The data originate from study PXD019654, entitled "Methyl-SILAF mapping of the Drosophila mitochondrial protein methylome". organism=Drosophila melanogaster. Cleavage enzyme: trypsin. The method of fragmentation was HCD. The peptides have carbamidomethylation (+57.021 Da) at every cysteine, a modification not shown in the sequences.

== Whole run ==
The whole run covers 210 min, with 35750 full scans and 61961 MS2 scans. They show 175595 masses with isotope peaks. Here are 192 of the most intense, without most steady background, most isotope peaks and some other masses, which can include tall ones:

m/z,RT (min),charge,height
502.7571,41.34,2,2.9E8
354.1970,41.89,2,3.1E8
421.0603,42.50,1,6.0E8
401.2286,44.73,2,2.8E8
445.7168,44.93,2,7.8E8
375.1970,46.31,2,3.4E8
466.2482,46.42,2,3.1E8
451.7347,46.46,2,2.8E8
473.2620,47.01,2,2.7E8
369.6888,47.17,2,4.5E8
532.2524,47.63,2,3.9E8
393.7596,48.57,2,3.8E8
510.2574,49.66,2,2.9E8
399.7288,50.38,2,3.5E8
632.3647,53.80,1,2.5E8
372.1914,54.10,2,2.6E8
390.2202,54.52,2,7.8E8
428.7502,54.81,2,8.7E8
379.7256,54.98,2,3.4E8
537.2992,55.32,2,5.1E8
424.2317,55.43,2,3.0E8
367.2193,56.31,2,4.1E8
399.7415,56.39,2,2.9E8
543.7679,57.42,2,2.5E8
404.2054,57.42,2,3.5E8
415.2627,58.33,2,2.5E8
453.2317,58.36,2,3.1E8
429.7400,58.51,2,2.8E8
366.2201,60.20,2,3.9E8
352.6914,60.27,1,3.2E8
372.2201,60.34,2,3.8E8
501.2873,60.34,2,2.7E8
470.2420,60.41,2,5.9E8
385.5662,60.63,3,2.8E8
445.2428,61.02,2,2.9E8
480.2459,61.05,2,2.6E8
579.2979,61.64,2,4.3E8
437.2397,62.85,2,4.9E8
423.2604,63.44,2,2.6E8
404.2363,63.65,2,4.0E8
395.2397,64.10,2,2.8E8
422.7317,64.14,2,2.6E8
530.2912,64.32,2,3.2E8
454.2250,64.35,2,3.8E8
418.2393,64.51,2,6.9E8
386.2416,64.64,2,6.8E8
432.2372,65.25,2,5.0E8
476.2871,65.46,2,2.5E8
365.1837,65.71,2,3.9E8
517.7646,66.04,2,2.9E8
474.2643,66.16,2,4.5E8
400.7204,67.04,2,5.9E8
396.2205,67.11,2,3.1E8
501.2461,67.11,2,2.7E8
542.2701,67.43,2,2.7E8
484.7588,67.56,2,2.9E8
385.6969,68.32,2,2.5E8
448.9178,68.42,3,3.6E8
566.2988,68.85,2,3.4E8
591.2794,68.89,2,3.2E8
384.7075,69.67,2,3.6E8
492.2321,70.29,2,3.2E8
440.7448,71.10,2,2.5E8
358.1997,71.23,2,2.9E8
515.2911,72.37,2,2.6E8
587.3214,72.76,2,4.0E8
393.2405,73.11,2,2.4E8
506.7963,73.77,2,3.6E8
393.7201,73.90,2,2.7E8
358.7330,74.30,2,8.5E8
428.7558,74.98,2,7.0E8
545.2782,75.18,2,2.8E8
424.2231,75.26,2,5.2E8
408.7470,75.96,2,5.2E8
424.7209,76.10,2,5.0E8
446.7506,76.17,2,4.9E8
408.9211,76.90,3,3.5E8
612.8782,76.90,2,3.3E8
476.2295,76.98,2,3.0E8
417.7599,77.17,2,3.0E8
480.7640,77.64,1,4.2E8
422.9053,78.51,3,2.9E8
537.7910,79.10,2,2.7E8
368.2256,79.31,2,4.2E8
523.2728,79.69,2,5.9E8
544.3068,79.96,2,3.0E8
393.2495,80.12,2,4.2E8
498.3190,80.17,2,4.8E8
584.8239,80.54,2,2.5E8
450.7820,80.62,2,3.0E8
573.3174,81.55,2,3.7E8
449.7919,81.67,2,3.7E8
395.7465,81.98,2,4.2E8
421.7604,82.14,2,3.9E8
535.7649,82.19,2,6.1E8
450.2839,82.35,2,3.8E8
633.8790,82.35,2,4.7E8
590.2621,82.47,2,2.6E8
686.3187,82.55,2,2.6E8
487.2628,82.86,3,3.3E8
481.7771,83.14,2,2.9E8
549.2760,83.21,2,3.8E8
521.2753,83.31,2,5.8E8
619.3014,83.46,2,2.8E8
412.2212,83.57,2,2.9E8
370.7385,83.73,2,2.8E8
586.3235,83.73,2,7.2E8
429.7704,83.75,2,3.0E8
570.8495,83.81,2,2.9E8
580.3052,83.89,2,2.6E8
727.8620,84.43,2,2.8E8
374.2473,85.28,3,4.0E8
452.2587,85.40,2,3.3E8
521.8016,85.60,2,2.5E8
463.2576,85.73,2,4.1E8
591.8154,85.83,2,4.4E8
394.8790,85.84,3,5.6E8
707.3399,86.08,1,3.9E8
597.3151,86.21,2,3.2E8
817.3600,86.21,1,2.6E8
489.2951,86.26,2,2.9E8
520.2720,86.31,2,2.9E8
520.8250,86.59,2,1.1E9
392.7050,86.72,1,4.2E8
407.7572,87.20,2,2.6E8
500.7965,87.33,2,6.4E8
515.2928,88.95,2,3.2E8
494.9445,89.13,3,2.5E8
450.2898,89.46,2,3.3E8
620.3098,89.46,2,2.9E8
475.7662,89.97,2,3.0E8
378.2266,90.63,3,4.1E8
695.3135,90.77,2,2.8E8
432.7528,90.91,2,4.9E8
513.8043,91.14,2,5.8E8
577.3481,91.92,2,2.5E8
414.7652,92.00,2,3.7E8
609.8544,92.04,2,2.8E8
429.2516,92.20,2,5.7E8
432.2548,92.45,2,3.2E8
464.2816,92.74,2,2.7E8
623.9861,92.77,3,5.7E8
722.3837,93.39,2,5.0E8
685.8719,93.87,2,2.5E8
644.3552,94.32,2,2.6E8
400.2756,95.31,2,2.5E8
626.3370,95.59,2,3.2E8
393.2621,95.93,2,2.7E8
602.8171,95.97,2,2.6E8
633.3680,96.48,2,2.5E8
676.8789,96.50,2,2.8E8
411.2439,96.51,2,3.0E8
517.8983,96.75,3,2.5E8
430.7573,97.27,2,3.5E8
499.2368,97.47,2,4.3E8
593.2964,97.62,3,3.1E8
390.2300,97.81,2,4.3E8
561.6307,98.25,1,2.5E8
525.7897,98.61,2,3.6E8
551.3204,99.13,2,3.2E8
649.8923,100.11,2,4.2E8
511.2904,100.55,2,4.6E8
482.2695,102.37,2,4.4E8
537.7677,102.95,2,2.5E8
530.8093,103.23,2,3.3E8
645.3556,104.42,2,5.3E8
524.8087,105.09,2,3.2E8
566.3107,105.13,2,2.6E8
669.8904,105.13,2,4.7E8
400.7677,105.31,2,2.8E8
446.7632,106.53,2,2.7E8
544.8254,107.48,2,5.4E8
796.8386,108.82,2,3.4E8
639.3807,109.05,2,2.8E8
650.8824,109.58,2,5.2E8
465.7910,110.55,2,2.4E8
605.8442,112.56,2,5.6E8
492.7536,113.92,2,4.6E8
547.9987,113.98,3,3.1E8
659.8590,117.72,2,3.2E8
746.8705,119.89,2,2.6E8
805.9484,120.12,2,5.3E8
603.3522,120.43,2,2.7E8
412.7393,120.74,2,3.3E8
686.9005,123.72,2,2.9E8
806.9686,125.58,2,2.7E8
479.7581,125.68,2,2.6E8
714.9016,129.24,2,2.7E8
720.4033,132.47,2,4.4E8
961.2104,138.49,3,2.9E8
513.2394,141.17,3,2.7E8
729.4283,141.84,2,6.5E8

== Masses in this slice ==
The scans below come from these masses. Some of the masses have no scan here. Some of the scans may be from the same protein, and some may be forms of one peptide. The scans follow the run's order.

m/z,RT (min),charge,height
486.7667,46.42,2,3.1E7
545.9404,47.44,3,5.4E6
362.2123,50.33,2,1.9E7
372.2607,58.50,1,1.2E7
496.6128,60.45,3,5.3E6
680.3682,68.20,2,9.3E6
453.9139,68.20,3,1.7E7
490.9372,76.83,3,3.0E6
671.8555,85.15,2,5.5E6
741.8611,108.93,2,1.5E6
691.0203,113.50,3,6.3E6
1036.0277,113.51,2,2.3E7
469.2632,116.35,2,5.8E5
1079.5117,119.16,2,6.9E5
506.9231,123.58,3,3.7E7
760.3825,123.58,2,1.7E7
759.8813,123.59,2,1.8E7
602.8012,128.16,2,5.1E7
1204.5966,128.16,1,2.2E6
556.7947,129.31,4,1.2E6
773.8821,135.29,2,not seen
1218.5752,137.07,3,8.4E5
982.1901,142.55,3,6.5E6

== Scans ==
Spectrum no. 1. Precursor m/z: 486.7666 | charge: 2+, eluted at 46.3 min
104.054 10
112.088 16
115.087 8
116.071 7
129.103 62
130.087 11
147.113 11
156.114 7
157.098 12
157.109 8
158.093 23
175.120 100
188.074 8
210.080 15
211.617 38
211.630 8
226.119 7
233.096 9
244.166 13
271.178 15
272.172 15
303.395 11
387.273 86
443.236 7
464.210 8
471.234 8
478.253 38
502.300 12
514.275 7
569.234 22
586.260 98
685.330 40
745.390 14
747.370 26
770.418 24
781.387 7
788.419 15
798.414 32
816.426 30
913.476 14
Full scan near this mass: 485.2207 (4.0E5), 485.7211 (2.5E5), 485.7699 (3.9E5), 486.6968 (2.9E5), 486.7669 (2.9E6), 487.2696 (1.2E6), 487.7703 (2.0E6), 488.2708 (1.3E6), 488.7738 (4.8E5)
Match: RANEDVLR (prob. 0.99)
Source protein: 2-oxoglutarate dehydrogenase, mitochondrial (Ogdh1, Q8IQQ0)
Peaks accounted for: 175.120 (y1); 586.260 (b5); 387.273 (y3); 685.330 (b6); 478.253 (prec-NH3^2); 798.414 (b7); 816.426 (y7); 770.418 (a7); 158.093 (y1-NH3); 569.234 (b5-NH3); 112.088 (imm. R-NH3); 271.178 (y2-NH3); 745.390 (y6); 502.300 (y4); 471.234 (b4); 157.109 (y1-H2O); 443.236 (a4); 781.387 (b7-NH3)

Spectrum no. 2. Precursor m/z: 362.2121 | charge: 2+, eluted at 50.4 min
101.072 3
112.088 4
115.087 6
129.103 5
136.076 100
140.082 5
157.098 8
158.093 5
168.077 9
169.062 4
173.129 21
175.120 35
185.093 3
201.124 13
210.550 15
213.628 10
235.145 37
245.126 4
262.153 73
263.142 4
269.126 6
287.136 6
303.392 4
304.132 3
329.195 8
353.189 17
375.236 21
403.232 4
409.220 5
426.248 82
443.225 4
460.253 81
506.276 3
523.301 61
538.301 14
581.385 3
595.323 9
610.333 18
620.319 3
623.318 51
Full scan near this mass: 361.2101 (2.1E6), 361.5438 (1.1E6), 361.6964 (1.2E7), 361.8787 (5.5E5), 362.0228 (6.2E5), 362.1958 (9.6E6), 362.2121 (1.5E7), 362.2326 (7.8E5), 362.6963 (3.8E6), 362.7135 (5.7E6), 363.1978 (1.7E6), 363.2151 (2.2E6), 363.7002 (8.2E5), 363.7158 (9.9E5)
Match: ISPPGPR (prob. 0.99)
Source protein: GH08937p (ND-24, Q7JYN2)
Peaks accounted for: 426.248 (y4); 262.153 (y5^2); 523.301 (y5); 175.120 (y1); 173.129 (a2); 610.333 (y6); 201.124 (b2); 213.628 (y4^2); 329.195 (y3); 157.098 (internal-SP-CO); 158.093 (y1-NH3); 409.220 (y4-NH3); 112.088 (imm. R-NH3); 185.093 (internal-SP); 506.276 (y5-NH3)

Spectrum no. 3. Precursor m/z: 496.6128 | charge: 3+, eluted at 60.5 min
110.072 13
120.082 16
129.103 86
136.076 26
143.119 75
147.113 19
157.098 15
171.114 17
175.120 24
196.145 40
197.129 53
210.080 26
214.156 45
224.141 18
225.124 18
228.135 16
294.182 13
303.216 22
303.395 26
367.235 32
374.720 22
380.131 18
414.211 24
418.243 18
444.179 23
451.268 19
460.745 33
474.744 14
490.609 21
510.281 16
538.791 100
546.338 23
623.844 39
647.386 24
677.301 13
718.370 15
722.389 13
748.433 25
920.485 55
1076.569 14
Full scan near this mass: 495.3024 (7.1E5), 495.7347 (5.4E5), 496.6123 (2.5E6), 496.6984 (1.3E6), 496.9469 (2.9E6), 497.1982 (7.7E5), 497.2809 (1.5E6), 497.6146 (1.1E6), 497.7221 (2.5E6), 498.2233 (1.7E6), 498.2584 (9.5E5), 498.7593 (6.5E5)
Match: QLGIGVGDTTKDRK (prob. 0.99)
Source protein: GH08937p (ND-24, Q7JYN2)
Peaks accounted for: 538.791 (y10^2); 129.103 (y1-H2O); 143.119 (internal-LG-CO); 920.485 (y8); 214.156 (a2); 623.844 (y12^2); 460.745 (y8^2); 748.433 (y6); 647.386 (y5); 546.338 (y4); 374.720 (y6^2); 303.216 (y2); 490.609 (prec-H2O^3); 451.268 (b5-H2O); 147.113 (y1); 224.141 (b2-H2O); 225.124 (b2-NH3); 418.243 (y3); 171.114 (internal-LG); 228.135 (internal-GIG); 510.281 (y9^2); 157.098 (internal-GV); 1076.569 (y10); 722.389 (b8-H2O)

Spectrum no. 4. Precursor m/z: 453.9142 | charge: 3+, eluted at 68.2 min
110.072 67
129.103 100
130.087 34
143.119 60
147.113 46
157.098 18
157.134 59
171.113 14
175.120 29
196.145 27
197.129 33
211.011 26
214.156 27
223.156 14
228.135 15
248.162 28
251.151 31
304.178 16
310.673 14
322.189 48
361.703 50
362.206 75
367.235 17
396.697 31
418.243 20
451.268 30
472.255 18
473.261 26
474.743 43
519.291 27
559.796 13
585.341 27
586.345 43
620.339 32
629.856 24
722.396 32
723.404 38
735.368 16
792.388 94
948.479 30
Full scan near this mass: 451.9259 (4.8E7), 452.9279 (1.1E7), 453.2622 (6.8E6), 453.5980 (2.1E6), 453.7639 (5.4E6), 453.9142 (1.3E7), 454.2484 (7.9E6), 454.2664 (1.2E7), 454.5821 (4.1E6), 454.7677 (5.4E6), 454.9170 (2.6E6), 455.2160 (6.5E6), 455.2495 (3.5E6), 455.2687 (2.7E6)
Relative to scan 3, this peptide measures about 128.10 Da lighter. Moved by the same mass, divided by the ion's charge: that scan's y2 to 175.120 (y1 here), y4 to 418.243 (y3 here), y5 to 519.291 (y4 here), y6 to 620.339 (y5 here), y6^2 to 310.673 (y5^2 here).
Match: QLGIGVGDTTKDR (prob. 0.99)
Source protein: GH08937p (ND-24, Q7JYN2)
Peaks accounted for: 792.388 (y7); 474.743 (y9^2); 620.339 (y5); 396.697 (y7^2); 451.268 (b5-H2O); 948.479 (y9); 175.120 (y1); 519.291 (y4); 214.156 (a2); 418.243 (y3); 735.368 (y6); 228.135 (internal-GIG); 310.673 (y5^2); 559.796 (y11^2)

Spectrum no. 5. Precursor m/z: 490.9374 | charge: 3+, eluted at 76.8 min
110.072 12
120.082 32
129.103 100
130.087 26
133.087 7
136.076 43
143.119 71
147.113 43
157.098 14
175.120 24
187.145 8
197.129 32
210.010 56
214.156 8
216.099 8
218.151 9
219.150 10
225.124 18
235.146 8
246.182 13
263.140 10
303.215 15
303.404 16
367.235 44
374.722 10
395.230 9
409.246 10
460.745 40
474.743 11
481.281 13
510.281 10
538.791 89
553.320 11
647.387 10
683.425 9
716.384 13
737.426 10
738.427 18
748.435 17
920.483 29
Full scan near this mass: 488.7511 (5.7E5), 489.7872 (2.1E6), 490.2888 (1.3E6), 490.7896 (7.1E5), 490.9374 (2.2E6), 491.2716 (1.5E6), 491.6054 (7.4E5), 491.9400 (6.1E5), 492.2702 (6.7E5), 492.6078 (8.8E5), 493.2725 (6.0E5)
Compared with scan 3, the neutral mass is about 17.03 Da lighter. The peaks in common include that scan's y2, y5, y6, y6^2, y8, y8^2, y9^2 and y10^2.
Match: [Gln->pyro-Glu]-QLGIGVGDTTKDRK (prob. 0.99)
Source protein: GH08937p (ND-24, Q7JYN2)
Peaks accounted for: 129.103 (y1-H2O); 538.791 (y10^2); 367.235 (a4); 147.113 (y1); 460.745 (y8^2); 197.129 (a2); 920.483 (y8); 130.087 (y1-NH3); 225.124 (b2); 748.435 (y6); 303.215 (y2); 374.722 (y6^2); 647.387 (y5); 510.281 (y9^2); 395.230 (b4)

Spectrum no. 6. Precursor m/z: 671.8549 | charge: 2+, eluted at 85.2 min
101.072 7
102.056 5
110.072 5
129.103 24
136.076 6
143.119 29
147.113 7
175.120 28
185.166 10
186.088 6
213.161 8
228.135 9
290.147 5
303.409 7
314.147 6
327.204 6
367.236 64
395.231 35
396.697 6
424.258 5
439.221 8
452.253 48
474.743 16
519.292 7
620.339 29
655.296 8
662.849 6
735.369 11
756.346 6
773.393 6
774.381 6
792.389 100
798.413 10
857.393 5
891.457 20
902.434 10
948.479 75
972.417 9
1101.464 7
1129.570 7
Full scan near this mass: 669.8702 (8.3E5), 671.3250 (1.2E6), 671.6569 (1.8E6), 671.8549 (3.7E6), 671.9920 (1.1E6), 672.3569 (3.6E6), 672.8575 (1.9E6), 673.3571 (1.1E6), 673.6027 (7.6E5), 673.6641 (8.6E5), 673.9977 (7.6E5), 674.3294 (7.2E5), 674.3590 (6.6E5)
Compared with scan 4, this peptide measures about 17.03 Da lighter. The peaks in common include scan 4's y1, y4, y5, y6, y7, y7^2, y9 and y9^2.
Match: [Gln->pyro-Glu]-QLGIGVGDTTKDR (prob. 0.99)
Source protein: GH08937p (ND-24, Q7JYN2)
Peaks accounted for: 792.389 (y7); 948.479 (y9); 367.236 (a4); 452.253 (b5); 395.231 (b4); 620.339 (y5); 175.120 (y1); 891.457 (y8); 474.743 (y9^2); 735.369 (y6); 228.135 (internal-GIG); 101.072 (imm. Q); 519.292 (y4); 327.204 (internal-GIGV); 662.849 (prec-H2O^2); 774.381 (y7-H2O); 396.697 (y7^2); 424.258 (a5); 290.147 (y2)

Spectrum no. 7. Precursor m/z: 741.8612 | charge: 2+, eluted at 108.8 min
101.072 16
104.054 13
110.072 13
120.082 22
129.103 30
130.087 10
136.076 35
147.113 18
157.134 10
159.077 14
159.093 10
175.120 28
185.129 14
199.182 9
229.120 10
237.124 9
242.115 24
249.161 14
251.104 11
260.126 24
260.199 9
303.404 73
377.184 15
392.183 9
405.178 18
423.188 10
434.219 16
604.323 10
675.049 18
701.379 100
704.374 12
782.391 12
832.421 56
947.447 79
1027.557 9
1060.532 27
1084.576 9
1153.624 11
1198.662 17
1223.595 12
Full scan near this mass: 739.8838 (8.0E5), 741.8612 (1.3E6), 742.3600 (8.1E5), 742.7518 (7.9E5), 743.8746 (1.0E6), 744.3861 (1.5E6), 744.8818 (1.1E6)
Match: TGTYIDMPGICVR (prob. 0.99)
Source protein: LP01340p (BcDNA:LP01340, Q9VTR1)
Peaks accounted for: 701.379 (y6); 947.447 (y8); 832.421 (y7); 136.076 (imm. Y); 175.120 (y1); 1060.532 (y9); 260.126 (b3); 242.115 (b3-H2O); 405.178 (b4-H2O); 434.219 (y3); 159.077 (b2); 104.054 (imm. M); 1223.595 (y10); 423.188 (b4); 604.323 (y5); 229.120 (internal-ID); 392.183 (internal-YID)

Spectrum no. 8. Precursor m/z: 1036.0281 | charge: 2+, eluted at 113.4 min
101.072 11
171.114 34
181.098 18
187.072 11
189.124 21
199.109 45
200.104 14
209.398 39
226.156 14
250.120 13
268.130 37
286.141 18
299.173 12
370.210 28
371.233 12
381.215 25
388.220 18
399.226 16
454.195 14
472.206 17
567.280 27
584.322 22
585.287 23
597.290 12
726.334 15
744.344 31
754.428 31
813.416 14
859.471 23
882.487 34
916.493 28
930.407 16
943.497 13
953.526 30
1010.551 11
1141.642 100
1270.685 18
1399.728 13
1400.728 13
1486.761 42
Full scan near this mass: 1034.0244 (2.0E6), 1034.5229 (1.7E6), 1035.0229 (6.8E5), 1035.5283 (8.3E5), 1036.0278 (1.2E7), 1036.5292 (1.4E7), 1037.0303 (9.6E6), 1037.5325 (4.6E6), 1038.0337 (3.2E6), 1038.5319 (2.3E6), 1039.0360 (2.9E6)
Match: GEPTSLSEEPKGPGFGLQAGL (prob. 0.99)
Source protein: GH08937p (ND-24, Q7JYN2)
Peaks accounted for: 1141.642 (y12); 1486.761 (y15); 268.130 (internal-PTS-H2O); 171.114 (y2-H2O); 916.493 (y10); 370.210 (y4-H2O); 567.280 (b6-H2O); 585.287 (b6); 859.471 (y9); 584.322 (internal-PKGPGF); 189.124 (y2); 286.141 (internal-PTS); 1270.685 (y13); 388.220 (y4); 472.206 (b5); 930.407 (b9); 399.226 (internal-PTSL); 454.195 (b5-H2O); 1400.728 (y14 M+1); 1399.728 (y14); 299.173 (internal-GLQ); 187.072 (b2); 101.072 (imm. Q)

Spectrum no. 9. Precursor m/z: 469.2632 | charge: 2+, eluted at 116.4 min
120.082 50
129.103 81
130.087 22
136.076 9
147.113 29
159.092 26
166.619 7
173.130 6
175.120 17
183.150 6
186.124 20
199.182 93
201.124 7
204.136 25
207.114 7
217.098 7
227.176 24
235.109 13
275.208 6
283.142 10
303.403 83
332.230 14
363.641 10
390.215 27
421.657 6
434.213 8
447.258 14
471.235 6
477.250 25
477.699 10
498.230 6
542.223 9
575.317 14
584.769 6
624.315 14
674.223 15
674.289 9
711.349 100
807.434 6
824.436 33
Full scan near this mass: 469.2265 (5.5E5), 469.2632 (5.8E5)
Match: LLSFSWGK (prob. 0.99)
Source protein: GEO09046p1 (BcDNA:LP02725, Q8MS99)
Peaks accounted for: 711.349 (y6); 199.182 (a2); 129.103 (y1-H2O); 120.082 (imm. F); 824.436 (y7); 147.113 (y1); 390.215 (y3); 159.092 (imm. W); 477.250 (y4); 204.136 (y2); 227.176 (b2); 130.087 (y1-NH3); 186.124 (y2-H2O); 624.315 (y5); 235.109 (internal-SF); 201.124 (internal-LS); 207.114 (internal-SF-CO); 217.098 (internal-SF-H2O); 173.130 (internal-LS-CO)

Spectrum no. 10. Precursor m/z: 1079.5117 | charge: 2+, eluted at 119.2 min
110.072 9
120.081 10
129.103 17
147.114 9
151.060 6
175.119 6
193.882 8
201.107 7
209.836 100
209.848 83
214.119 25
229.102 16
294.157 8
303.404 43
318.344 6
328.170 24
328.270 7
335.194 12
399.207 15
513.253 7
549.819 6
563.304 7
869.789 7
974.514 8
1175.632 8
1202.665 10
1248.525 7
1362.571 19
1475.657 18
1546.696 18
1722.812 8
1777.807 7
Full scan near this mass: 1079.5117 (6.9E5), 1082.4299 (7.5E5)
Match: VNAPMVAINDDYYEDLTSK (prob. 0.99)
Source protein: GH08937p (ND-24, Q7JYN2)
Peaks accounted for: 214.119 (b2); 328.170 (internal-PMV); 1362.571 (y11); 1546.696 (y13); 1475.657 (y12); 129.103 (y1-H2O); 399.207 (internal-APMV); 335.194 (y3); 147.114 (y1); 1248.525 (y10); 513.253 (b5); 563.304 (y5)

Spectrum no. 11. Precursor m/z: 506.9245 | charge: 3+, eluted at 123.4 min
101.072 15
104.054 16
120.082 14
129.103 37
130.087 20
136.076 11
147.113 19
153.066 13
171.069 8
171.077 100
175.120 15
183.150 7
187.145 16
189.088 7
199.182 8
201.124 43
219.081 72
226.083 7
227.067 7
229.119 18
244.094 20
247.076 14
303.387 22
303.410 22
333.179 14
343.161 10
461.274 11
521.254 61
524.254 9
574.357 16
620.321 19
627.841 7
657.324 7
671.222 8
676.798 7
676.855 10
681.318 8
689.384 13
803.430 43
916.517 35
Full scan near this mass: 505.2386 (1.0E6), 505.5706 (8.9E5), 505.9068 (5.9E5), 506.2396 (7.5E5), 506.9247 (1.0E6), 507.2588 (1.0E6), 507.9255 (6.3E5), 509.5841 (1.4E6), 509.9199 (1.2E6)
Match: DMQDILNDLKADK (prob. 0.99)
Source protein: GH08937p (ND-24, Q7JYN2)
Peaks accounted for: 219.081 (a2); 803.430 (y7); 129.103 (y1-H2O); 916.517 (y8); 130.087 (y1-NH3); 147.113 (y1); 574.357 (y5); 104.054 (imm. M); 101.072 (imm. Q); 247.076 (b2); 333.179 (y3); 689.384 (y6); 461.274 (y4); 343.161 (internal-LND); 627.841 (y11-H2O^2)

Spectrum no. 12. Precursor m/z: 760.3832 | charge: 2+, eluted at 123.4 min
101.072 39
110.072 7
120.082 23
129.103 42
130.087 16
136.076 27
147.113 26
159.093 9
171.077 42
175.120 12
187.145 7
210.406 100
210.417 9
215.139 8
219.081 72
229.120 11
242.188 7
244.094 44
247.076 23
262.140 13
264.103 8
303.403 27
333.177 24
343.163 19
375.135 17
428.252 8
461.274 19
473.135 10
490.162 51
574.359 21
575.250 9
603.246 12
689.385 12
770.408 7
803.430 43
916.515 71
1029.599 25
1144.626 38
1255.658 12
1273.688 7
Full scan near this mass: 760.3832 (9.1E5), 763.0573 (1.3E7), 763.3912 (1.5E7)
Match: DMQDILNDLKADK selected as M+1 (prob. 0.99)
Source protein: GH08937p (ND-24, Q7JYN2)
Peaks accounted for: 219.081 (a2); 916.515 (y8); 490.162 (b4); 244.094 (internal-QD); 803.430 (y7); 129.103 (y1-H2O); 101.072 (imm. Q); 1144.626 (y10); 147.113 (y1); 1029.599 (y9); 333.177 (y3); 247.076 (b2); 574.359 (y5); 343.163 (internal-LND); 461.274 (y4); 375.135 (b3); 130.087 (y1-NH3); 262.140 (y2); 603.246 (b5); 689.385 (y6); 1255.658 (y11-NH3); 229.120 (internal-DI); 473.135 (b4-NH3); 575.250 (a5); 428.252 (internal-DLKA); 242.188 (internal-LK)

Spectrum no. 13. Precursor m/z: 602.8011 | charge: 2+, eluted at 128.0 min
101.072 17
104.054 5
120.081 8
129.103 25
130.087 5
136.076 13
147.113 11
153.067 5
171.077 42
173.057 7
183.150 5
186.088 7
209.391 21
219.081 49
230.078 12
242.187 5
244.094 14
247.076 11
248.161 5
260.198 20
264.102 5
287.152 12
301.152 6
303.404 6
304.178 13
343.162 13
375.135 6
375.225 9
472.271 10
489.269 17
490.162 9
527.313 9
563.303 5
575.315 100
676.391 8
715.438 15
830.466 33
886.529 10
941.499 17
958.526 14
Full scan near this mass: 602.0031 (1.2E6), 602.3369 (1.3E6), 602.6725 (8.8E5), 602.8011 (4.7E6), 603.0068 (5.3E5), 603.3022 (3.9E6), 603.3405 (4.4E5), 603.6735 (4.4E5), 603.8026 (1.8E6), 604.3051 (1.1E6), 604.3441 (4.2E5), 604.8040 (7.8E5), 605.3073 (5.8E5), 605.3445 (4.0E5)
Against scan 11, this peptide measures about 314.16 Da lighter. Recurring here: scan 11's b2 and y1. Shifted by that mass: that scan's y5 to 260.198 (y2 here), y6 to 375.225 (y3 here), y7 to 489.269 (y4 here).
Match: DMQDILNDLK (prob. 0.99)
Source protein: GH08937p (ND-24, Q7JYN2)
Peaks accounted for: 219.081 (a2); 830.466 (y7); 129.103 (y1-H2O); 260.198 (y2); 489.269 (y4); 941.499 (y8-NH3); 101.072 (imm. Q); 715.438 (y6); 958.526 (y8); 343.162 (internal-LND); 147.113 (y1); 247.076 (b2); 375.225 (y3); 490.162 (b4); 375.135 (b3); 130.087 (y1-NH3); 242.187 (y2-H2O); 104.054 (imm. M)

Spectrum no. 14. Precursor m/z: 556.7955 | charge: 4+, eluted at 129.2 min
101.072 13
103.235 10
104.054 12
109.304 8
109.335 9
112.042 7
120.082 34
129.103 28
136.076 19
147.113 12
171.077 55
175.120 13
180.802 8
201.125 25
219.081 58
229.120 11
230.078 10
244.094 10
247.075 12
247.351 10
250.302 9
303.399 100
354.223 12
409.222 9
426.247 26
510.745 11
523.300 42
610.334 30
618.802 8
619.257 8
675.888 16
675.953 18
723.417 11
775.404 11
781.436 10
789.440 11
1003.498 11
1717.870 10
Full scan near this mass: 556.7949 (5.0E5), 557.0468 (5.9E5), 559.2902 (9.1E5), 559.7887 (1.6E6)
Match: DMQDILNDLKADKISPPGPR selected as M+1 (prob. 0.90)
Source protein: GH08937p (ND-24, Q7JYN2)
Peaks accounted for: 219.081 (a2); 523.300 (y5); 610.334 (y6); 426.247 (y4); 175.120 (y1); 101.072 (imm. Q); 104.054 (imm. M); 247.075 (b2); 723.417 (y7); 409.222 (y4-NH3)

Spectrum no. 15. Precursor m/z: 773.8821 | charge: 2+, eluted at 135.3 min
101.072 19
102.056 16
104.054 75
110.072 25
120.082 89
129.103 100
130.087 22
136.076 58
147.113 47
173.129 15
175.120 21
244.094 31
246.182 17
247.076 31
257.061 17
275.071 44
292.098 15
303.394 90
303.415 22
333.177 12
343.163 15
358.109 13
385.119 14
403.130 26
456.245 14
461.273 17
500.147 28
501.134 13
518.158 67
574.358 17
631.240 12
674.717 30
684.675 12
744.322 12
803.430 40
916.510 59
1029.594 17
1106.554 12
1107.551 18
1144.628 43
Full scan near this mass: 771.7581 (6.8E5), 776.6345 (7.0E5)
Match: [Formyl]-DMQDILNDLKADK (prob. 0.30)
Source protein: GH08937p (ND-24, Q7JYN2), if the peptide is right
Peaks accounted for: 129.103 (y1-H2O); 104.054 (imm. M); 518.158 (b4); 916.510 (y8); 147.113 (y1); 275.071 (b2); 1144.628 (y10); 803.430 (y7); 247.076 (a2); 244.094 (internal-QD); 500.147 (b4-H2O); 403.130 (b3); 130.087 (y1-NH3); 101.072 (imm. Q); 461.273 (y4); 257.061 (b2-H2O); 1029.594 (y9); 574.358 (y5); 343.163 (internal-LND); 385.119 (b3-H2O); 456.245 (internal-DILN); 501.134 (b4-NH3); 333.177 (y3); 744.322 (b6); 631.240 (b5)

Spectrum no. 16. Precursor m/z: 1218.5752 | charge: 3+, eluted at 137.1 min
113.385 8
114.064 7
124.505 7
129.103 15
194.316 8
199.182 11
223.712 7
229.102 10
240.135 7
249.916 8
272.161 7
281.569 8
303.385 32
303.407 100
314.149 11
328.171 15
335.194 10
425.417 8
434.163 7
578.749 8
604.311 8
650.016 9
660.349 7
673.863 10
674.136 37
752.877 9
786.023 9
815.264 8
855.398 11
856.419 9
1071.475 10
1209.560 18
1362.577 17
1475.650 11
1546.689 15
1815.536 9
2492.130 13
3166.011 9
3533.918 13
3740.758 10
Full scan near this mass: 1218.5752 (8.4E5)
Match: KFTISEVECLGACVNAPMVAINDDYYEDLTSK selected as M+1 (prob. 0.55)
Source protein: GH08937p (ND-24, Q7JYN2), if the peptide is right
Peaks accounted for: 1362.577 (y11); 129.103 (y1-H2O); 1546.689 (y13); 855.398 (y7); 1475.650 (y12); 335.194 (y3); 604.311 (b10^2)

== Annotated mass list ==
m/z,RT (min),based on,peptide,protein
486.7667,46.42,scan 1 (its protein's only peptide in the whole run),RANEDVLR,Ogdh1 (rests on one peptide)
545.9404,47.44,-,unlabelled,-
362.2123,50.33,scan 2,ISPPGPR,ND-24
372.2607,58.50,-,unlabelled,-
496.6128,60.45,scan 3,QLGIGVGDTTKDRK,ND-24
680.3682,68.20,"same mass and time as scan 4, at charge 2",QLGIGVGDTTKDR,ND-24
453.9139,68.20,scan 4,QLGIGVGDTTKDR,ND-24
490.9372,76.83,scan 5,[Gln->pyro-Glu]-QLGIGVGDTTKDRK,ND-24
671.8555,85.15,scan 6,[Gln->pyro-Glu]-QLGIGVGDTTKDR,ND-24
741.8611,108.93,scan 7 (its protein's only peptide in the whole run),TGTYIDMPGICVR,LP01340p (Q9VTR1) (rests on one peptide)
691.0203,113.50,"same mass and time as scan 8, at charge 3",GEPTSLSEEPKGPGFGLQAGL,ND-24
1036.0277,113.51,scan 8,GEPTSLSEEPKGPGFGLQAGL,ND-24
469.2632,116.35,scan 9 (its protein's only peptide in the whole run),LLSFSWGK,GEO09046p1 (Q8MS99) (rests on one peptide)
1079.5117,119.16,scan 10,VNAPMVAINDDYYEDLTSK,ND-24
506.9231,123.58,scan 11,DMQDILNDLKADK,ND-24
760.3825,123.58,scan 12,DMQDILNDLKADK selected as M+1,ND-24
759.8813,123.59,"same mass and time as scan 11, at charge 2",DMQDILNDLKADK,ND-24
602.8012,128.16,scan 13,DMQDILNDLK,ND-24
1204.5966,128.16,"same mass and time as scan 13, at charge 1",DMQDILNDLK,ND-24
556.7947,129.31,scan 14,DMQDILNDLKADKISPPGPR selected as M+1,ND-24
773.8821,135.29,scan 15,[Formyl]-DMQDILNDLKADK (only a guess),"ND-24, if the peptide is right"
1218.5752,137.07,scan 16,KFTISEVECLGACVNAPMVAINDDYYEDLTSK selected as M+1 (uncertain),"ND-24, if the peptide is right"
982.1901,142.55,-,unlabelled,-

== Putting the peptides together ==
- Scans 2, 3, 4, 5, 6, 8, 10, 11, 12, 13 and 14: 8 peptides of GH08937p (ND-24, Q7JYN2). These scans cover residues 175-188, 201-239 and 249-269 of its 269 residues. Scans 15 and 16 may belong here too.